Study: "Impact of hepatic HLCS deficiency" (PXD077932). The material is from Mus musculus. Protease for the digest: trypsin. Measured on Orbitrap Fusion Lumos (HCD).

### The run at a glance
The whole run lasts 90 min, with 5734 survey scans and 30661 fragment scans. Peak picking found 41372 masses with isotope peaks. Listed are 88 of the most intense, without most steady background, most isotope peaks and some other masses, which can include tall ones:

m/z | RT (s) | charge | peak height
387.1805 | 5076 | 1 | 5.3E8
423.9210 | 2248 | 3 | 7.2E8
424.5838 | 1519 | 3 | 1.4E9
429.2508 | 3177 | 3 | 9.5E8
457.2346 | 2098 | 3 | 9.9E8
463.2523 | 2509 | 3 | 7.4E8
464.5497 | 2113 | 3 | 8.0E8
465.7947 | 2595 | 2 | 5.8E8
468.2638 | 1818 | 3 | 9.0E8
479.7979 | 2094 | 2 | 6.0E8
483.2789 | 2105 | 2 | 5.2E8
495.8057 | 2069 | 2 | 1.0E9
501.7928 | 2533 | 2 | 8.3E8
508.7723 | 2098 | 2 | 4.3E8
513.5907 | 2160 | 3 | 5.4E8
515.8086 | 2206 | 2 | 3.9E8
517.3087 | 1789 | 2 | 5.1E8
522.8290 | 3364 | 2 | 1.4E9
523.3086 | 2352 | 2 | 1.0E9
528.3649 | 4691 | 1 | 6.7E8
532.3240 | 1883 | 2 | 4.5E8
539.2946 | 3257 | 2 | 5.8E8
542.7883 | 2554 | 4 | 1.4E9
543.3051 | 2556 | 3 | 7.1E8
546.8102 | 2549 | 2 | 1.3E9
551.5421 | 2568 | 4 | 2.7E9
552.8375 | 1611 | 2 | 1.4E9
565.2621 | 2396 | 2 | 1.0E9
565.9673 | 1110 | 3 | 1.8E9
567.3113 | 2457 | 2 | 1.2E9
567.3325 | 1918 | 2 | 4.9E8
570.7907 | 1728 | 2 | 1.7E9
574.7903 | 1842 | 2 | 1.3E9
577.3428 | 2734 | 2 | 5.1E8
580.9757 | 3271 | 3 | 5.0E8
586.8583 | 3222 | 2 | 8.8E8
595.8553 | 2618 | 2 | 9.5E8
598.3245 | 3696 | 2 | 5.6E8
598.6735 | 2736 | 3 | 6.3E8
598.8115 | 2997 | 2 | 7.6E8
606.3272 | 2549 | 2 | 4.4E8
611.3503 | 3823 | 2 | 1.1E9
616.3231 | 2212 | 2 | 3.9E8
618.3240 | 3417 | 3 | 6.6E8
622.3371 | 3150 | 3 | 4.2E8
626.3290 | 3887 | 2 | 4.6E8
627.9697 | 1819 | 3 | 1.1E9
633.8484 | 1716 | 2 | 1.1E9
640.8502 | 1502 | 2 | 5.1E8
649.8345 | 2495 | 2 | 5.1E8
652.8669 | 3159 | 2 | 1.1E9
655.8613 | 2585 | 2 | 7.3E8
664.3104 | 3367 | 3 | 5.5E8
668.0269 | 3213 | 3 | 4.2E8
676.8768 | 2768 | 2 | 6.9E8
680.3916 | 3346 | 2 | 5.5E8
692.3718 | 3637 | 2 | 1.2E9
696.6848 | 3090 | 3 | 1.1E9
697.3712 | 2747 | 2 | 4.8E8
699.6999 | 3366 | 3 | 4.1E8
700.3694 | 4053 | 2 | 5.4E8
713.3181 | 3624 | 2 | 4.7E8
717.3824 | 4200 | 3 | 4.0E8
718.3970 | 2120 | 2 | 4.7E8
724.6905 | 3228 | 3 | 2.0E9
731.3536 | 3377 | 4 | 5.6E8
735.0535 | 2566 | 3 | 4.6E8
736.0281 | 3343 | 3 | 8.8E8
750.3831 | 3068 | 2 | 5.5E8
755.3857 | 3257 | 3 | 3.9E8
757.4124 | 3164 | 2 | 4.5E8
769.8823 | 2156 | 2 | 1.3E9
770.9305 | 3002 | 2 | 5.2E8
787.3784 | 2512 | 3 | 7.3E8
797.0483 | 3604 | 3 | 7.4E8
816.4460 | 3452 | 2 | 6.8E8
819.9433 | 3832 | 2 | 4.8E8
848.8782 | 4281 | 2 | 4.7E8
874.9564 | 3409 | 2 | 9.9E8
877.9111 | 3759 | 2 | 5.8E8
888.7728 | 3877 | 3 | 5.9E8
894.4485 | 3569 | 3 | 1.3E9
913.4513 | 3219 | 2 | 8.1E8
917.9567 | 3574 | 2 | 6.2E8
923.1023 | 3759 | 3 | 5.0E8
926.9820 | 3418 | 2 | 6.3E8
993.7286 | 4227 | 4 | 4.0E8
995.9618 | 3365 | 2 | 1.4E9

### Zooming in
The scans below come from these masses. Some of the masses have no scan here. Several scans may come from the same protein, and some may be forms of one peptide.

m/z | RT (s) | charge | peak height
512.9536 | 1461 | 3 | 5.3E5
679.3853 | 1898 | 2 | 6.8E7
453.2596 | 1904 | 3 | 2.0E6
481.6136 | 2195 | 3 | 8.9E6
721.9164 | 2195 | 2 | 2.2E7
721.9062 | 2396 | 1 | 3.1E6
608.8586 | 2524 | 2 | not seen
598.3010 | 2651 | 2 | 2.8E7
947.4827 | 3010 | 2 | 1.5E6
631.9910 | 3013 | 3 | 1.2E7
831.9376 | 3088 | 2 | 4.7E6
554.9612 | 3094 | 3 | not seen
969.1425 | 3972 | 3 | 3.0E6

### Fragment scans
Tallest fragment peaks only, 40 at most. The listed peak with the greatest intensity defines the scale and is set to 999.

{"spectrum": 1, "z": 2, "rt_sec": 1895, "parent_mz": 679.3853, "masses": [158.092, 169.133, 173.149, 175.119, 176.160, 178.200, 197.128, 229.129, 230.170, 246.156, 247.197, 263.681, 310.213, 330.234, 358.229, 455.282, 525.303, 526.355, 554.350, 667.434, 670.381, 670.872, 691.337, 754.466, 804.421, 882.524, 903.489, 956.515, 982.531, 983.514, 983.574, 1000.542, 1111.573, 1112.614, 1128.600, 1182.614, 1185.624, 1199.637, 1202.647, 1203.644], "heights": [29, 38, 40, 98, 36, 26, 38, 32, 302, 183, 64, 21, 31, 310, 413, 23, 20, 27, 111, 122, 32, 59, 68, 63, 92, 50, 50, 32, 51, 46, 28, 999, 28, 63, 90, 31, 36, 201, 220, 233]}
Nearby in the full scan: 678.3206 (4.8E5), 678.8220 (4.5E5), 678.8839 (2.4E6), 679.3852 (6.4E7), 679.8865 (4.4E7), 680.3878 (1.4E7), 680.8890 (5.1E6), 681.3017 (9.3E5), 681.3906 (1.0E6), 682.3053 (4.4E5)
Proposed sequence: (tmt)-QPVLSQTEAR 99%
Protein: Proteasome subunit beta type-4 (Psmb4, P99026)
Ions assigned: y1-NH3 (158.092), PV-CO internal (169.133), y1 (175.119), PV internal (197.128), y2-NH3 (229.129), whole tag (230.170), y2 (246.156), PVL internal (310.213), a1 (330.234), b1 (358.229), b2 (455.282), PVLSQ internal (525.303), a3 (526.355), b3 (554.350), b4 (667.434), prec-H2O²⁺ (670.381), prec-NH3²⁺ (670.872), y6 (691.337), b5 (754.466), y7 (804.421), b6 (882.524), y8 (903.489), y9-H2O (982.531), y9-NH3 (983.514), b7 (983.574), y9 (1000.542), b8 (1112.614)

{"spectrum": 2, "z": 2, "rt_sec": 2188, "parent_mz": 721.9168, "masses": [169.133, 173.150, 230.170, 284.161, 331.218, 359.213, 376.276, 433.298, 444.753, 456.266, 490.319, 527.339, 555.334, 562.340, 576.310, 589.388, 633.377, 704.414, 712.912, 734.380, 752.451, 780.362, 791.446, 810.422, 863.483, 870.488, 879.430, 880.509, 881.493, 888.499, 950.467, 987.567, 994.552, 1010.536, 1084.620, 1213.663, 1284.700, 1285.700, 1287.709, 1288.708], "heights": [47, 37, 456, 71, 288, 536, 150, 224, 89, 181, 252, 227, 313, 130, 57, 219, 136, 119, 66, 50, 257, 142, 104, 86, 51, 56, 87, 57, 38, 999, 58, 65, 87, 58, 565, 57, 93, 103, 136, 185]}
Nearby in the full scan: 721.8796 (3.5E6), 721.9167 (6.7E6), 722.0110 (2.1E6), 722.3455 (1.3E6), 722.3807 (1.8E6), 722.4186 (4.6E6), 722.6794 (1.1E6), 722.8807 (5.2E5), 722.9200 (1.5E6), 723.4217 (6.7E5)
Proposed sequence: (tmt)-EPVPSAAEGK(tmt) 99%
Protein: Caveolae-associated protein 2 (Cavin2, Q63918)
Ions assigned: whole tag (230.170), VPS internal (284.161), a1 (331.218), b1 (359.213), y1 (376.276), y2 (433.298), y7²⁺ (444.753), b2 (456.266), a3 (527.339), b3 (555.334), y3 (562.340), y4 (633.377), y5 (704.414), prec-H2O²⁺ (712.912), y6 (791.446), b7-H2O (863.483), y7-H2O (870.488), b7 (881.493), y7 (888.499), y8 (987.567), b8 (1010.536), y9 (1084.620)
Likely co-fragmented peptide: (tmt)-EEYEVAEM(ox)GAPHGSASVR/3 at m/z 722.01, with y6 (576.310), b4 (780.362), y8 (810.422), b5 (879.430), b6 (950.467)

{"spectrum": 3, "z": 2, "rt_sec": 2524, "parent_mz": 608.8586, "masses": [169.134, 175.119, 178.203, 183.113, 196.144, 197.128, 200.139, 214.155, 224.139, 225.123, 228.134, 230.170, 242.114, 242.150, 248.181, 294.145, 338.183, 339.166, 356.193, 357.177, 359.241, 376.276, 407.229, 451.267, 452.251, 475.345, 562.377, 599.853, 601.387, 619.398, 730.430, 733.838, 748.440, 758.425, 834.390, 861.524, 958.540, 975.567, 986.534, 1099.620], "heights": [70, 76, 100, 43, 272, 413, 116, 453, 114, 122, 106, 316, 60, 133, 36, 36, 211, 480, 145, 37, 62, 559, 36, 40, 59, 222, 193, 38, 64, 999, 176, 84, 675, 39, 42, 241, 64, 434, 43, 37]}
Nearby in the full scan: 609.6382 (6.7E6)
Proposed sequence: QINLEGSVK(tmt) 99%
Protein: Caveolae-associated protein 2 (Cavin2, Q63918)
Ions assigned: IN-CO internal (200.139), a2 (214.155), b2-H2O (224.139), b2-NH3 (225.123), IN internal (228.134), whole tag (230.170), b2 (242.150), b3-H2O (338.183), b3-NH3 (339.166), b3 (356.193), NLE internal (357.177), y1 (376.276), b4-H2O (451.267), b4-NH3 (452.251), y2 (475.345), y3 (562.377), prec-H2O²⁺ (599.853), y4-H2O (601.387), y4 (619.398), y5-H2O (730.430), y5 (748.440), y6 (861.524), y7-NH3 (958.540), y7 (975.567)

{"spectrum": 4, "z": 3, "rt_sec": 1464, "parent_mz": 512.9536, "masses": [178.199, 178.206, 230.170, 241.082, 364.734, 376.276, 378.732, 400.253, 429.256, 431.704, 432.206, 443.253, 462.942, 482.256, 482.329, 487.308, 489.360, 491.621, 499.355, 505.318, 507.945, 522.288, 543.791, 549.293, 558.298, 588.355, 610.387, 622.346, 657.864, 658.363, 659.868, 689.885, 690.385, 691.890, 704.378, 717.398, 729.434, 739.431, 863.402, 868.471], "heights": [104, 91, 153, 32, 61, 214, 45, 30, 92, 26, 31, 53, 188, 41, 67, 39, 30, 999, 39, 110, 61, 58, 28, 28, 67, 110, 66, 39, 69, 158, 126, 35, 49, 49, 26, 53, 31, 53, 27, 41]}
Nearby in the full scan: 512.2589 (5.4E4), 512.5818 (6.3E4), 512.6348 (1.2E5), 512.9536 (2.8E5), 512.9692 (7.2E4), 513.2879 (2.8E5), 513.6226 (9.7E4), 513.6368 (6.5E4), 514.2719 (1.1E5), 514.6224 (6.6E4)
Proposed sequence: (tmt)-RIQEEM(ox)EK(tmt) 99%
Protein: Unconventional myosin-VI (Myo6, Q64331)
Ions assigned: whole tag (230.170), y1 (376.276), b4²⁺ (378.732), b5²⁺ (443.253), b2-NH3 (482.329), y2-H2O (487.308), prec-CH4SO³⁺ (491.621), b2 (499.355), y2 (505.318), y3-CH4SO (588.355), b3-NH3 (610.387), y4-CH4SO (717.398), b4-NH3 (739.431), b5-NH3 (868.471)

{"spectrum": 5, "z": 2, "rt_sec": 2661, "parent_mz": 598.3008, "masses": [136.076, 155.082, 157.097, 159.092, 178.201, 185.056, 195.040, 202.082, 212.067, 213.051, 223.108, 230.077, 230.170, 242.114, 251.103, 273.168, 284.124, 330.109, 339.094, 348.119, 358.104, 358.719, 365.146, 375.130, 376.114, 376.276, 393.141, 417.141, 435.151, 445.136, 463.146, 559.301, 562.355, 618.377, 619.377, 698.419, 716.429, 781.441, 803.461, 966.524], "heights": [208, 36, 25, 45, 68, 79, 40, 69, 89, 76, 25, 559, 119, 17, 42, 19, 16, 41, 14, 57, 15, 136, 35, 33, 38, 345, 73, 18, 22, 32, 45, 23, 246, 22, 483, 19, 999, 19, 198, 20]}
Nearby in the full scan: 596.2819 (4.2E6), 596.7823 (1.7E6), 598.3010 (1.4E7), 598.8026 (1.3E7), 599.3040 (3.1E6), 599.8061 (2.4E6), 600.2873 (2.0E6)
Proposed sequence: DNYSPGWK(tmt) 99%
Protein: Bifunctional glutamate/proline--tRNA ligase (Eprs1, Q8CGC7)
Ions assigned: immonium Y (136.076), PG internal (155.082), immonium W (159.092), a2 (202.082), b2-H2O (212.067), b2-NH3 (213.051), YS-CO internal (223.108), b2 (230.077), whole tag (230.170), SPG internal (242.114), YS internal (251.103), y4²⁺ (358.719), a3 (365.146), b3-H2O (375.130), b3-NH3 (376.114), y1 (376.276), b3 (393.141), b4-NH3 (463.146), y2 (562.355), y3 (619.377), y4-H2O (698.419), y4 (716.429), y5 (803.461), y6 (966.524)

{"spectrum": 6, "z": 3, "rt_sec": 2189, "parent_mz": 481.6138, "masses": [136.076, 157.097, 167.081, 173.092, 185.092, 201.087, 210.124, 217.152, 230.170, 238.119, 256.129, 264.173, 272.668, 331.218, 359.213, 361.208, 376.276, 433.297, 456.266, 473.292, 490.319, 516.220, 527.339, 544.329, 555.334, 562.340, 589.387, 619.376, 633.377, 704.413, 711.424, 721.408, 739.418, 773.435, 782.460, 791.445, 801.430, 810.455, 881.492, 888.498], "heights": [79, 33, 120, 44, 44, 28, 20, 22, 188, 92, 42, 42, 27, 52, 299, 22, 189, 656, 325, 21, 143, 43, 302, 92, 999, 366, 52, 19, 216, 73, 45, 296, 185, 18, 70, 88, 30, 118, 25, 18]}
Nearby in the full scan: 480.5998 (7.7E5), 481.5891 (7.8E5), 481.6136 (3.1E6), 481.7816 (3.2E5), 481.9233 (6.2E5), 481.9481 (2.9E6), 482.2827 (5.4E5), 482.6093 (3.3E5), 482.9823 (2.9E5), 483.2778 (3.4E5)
Same neutral mass as scan 2, at another charge and at about the same time. Shared peaks include that scan's b7, y1, y2, y3, y4, y5, y6 and y7.
Proposed sequence: (tmt)-EPVPSAAEGK(tmt) 99%
Protein: Caveolae-associated protein 2 (Cavin2, Q63918)
Ions assigned: PS-CO internal (157.097), PS-H2O internal (167.081), AE-CO internal (173.092), PS internal (185.092), AE internal (201.087), y2²⁺ (217.152), whole tag (230.170), PSA-H2O internal (238.119), PSA internal (256.129), y3-H2O²⁺ (272.668), a1 (331.218), b1 (359.213), y1 (376.276), y2 (433.297), b2 (456.266), a3 (527.339), y3-H2O (544.329), b3 (555.334), y3 (562.340), y4 (633.377), y5 (704.413), a5 (711.424), b5-H2O (721.408), b5 (739.418), y6-H2O (773.435), a6 (782.460), y6 (791.445), b6 (810.455), b7 (881.492), y7 (888.498)

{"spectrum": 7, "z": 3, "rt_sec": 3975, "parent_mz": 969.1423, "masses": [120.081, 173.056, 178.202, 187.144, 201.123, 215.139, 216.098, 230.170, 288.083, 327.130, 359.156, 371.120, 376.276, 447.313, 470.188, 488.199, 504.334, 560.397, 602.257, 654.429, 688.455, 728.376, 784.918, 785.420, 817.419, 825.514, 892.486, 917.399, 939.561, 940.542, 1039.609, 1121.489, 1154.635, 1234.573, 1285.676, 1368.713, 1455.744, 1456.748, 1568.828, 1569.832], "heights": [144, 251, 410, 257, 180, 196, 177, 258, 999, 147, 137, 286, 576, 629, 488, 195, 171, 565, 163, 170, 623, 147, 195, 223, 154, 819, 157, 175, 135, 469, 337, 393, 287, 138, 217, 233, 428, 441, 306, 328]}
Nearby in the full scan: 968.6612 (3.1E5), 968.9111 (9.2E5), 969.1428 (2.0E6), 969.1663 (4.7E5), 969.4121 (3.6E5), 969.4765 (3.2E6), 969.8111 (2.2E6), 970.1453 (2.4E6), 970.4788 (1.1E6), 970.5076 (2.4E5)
Proposed sequence: DGDVTITNDGATILSM(ox)MDVDHQIAK(tmt) 90%; or DGDVTITNDGATILSMM(ox)DVDHQIAK(tmt) 5%
Protein: T-complex protein 1 subunit epsilon (Cct5, P80316)
Ions assigned (best match): b2 (173.056), TI-CO internal (187.144), VT internal (201.123), TI internal (215.139), TN internal (216.098), whole tag (230.170), b3 (288.083), y1 (376.276), y2 (447.313), b5-H2O (470.188), b5 (488.199), y3 (560.397), y4 (688.455), y5 (825.514), y6 (940.542), y7 (1039.609), y8 (1154.635), y9 (1285.676), y10-CH4SO (1368.713), y11-CH4SO (1455.744), y11-CH4SO isotope (1456.748), y12-CH4SO (1568.828), y12-CH4SO isotope (1569.832)

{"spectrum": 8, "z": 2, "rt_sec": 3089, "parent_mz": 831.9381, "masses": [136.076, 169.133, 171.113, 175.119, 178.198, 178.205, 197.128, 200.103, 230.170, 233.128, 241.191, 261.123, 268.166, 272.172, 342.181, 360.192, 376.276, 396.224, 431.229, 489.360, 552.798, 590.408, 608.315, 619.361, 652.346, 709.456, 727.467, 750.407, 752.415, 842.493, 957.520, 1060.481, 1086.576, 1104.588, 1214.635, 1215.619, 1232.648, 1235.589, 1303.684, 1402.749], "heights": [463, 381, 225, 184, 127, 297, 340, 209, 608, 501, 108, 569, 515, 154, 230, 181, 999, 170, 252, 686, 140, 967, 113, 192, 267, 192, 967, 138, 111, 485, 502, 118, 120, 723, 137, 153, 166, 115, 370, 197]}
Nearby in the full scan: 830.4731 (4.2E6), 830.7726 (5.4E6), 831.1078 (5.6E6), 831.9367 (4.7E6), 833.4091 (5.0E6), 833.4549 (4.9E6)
Proposed sequence: YPVAQFDDHTLK(tmt) 99%
Protein: Plasma protease C1 inhibitor (Serping1, P97290)
Ions assigned: immonium Y (136.076), PV-CO internal (169.133), VA internal (171.113), PV internal (197.128), AQ internal (200.103), whole tag (230.170), a2 (233.128), b2 (261.123), PVA internal (268.166), b3-H2O (342.181), b3 (360.192), y1 (376.276), PVAQ internal (396.224), b4 (431.229), y2 (489.360), y7²⁺ (552.798), y3 (590.408), y8-NH3²⁺ (608.315), y9²⁺ (652.346), y4-H2O (709.456), y4 (727.467), y11²⁺ (750.407), y5 (842.493), y6 (957.520), y7-H2O (1086.576), y7 (1104.588), y8-H2O (1214.635), y8-NH3 (1215.619), y8 (1232.648), y9 (1303.684), y10 (1402.749)

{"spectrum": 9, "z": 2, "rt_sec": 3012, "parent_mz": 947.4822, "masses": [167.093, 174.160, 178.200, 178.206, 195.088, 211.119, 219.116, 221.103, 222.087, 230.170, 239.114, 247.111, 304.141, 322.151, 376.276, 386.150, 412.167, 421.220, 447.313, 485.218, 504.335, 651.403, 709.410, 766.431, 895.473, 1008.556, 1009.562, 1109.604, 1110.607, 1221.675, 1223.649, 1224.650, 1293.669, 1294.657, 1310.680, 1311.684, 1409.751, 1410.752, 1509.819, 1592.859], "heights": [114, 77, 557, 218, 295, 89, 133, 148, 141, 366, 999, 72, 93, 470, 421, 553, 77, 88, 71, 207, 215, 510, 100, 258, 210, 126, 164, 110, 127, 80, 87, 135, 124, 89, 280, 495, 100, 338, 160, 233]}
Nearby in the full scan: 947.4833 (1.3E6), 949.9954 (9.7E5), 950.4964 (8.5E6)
Proposed sequence: THM(ox)VVSNTLEDFQK(tmt) 99%
Protein: Bifunctional glutamate/proline--tRNA ligase (Eprs1, Q8CGC7)
Ions assigned: a2 (211.119), M(ox)V-CO internal (219.116), b2-H2O (221.103), whole tag (230.170), b2 (239.114), M(ox)V internal (247.111), b3-CH4SO (322.151), y1 (376.276), b3 (386.150), b4-CH4SO (421.220), b4 (485.218), y2 (504.335), y3 (651.403), y4 (766.431), y5 (895.473), y6 (1008.556), y7 (1109.604), y7 isotope (1110.607), y8 (1223.649), y9 (1310.680), y10 (1409.751)

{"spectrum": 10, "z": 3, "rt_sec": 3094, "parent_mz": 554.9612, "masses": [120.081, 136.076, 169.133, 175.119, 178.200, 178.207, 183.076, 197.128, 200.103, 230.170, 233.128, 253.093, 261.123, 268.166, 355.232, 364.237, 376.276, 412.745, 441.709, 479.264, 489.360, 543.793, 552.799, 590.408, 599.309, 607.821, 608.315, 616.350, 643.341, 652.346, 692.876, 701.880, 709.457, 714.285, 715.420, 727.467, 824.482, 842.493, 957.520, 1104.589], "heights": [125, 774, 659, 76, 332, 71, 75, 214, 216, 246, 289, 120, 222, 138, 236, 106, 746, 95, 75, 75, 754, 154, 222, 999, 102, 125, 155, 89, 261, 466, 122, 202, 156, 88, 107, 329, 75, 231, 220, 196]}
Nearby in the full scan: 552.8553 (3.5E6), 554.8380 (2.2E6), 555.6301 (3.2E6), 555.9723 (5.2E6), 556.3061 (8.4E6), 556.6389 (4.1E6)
The same neutral mass as scan 8, in a different charge state and at about the same time. Shared peaks include that scan's y2, y3, y4, y5, y6, y7, y7²⁺ and y9²⁺.
Proposed sequence: YPVAQFDDHTLK(tmt) 99%
Protein: Plasma protease C1 inhibitor (Serping1, P97290)
Ions assigned: immonium F (120.081), immonium Y (136.076), PV-CO internal (169.133), PV internal (197.128), AQ internal (200.103), whole tag (230.170), a2 (233.128), DH internal (253.093), b2 (261.123), PVA internal (268.166), y4-H2O²⁺ (355.232), y4²⁺ (364.237), y1 (376.276), y5-H2O²⁺ (412.745), y6²⁺ (479.264), y2 (489.360), y7-H2O²⁺ (543.793), y7²⁺ (552.799), y3 (590.408), y8-H2O²⁺ (607.821), y8-NH3²⁺ (608.315), y9-H2O²⁺ (643.341), y9²⁺ (652.346), y10-H2O²⁺ (692.876), y10²⁺ (701.880), y4-H2O (709.457), y4 (727.467), y5-H2O (824.482), y5 (842.493), y6 (957.520), y7 (1104.589)

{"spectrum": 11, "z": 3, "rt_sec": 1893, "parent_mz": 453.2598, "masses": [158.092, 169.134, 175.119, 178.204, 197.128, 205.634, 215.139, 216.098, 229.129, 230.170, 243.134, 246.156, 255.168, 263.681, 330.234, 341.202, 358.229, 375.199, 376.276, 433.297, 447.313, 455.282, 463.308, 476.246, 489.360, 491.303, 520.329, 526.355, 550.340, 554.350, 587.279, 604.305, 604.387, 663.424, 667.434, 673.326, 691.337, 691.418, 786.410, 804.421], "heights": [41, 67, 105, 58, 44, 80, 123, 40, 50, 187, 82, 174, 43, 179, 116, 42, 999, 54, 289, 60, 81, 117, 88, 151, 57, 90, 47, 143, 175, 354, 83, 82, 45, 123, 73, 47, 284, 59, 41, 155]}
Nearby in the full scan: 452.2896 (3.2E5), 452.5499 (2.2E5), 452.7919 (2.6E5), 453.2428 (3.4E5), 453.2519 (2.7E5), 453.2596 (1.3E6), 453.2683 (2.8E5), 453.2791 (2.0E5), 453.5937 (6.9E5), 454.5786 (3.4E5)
Same neutral mass as scan 1, in a different charge state and at about the same time. The peaks in common include that scan's b1, b2, b3, b4, y1, y2, y6 and y7.
Proposed sequence: (tmt)-QPVLSQTEAR 99%
Protein: Proteasome subunit beta type-4 (Psmb4, P99026)
Ions assigned: y1-NH3 (158.092), PV-CO internal (169.134), y1 (175.119), PV internal (197.128), SQ internal (216.098), y2-NH3 (229.129), whole tag (230.170), y2 (246.156), a1 (330.234), b1 (358.229), y3 (375.199), b2 (455.282), y4 (476.246), a3 (526.355), b3 (554.350), y5-NH3 (587.279), y5 (604.305), b4 (667.434), y6-H2O (673.326), y6 (691.337), y7-H2O (786.410), y7 (804.421)

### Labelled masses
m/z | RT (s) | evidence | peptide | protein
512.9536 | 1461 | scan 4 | (tmt)-RIQEEM(ox)EK(tmt) | Myo6
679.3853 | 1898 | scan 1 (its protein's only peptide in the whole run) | (tmt)-QPVLSQTEAR | Psmb4 (rests on one peptide)
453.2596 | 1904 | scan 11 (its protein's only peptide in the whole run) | (tmt)-QPVLSQTEAR | Psmb4 (rests on one peptide)
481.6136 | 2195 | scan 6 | (tmt)-EPVPSAAEGK(tmt) | Cavin2
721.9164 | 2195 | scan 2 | (tmt)-EPVPSAAEGK(tmt) | Cavin2
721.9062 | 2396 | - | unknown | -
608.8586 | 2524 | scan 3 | QINLEGSVK(tmt) | Cavin2
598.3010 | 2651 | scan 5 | DNYSPGWK(tmt) | Eprs1
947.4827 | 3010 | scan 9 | THM(ox)VVSNTLEDFQK(tmt) | Eprs1
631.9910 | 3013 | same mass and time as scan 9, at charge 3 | THM(ox)VVSNTLEDFQK(tmt) | Eprs1
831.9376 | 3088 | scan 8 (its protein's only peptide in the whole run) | YPVAQFDDHTLK(tmt) | Serping1 (rests on one peptide)
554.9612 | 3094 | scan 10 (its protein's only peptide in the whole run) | YPVAQFDDHTLK(tmt) | Serping1 (rests on one peptide)
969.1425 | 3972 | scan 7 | DGDVTITNDGATILSM(ox)MDVDHQIAK(tmt) (site uncertain) | Cct5

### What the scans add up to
- Scans 2, 3 and 6: 2 peptides of Caveolae-associated protein 2 (Cavin2, Q63918). These scans cover residues 83-91 and 174-183 of its 418 residues.
- Scans 5 and 9: 2 peptides of Bifunctional glutamate/proline--tRNA ligase (Eprs1, Q8CGC7). These scans cover residues 1347-1354 and 1422-1435 of its 1512 residues.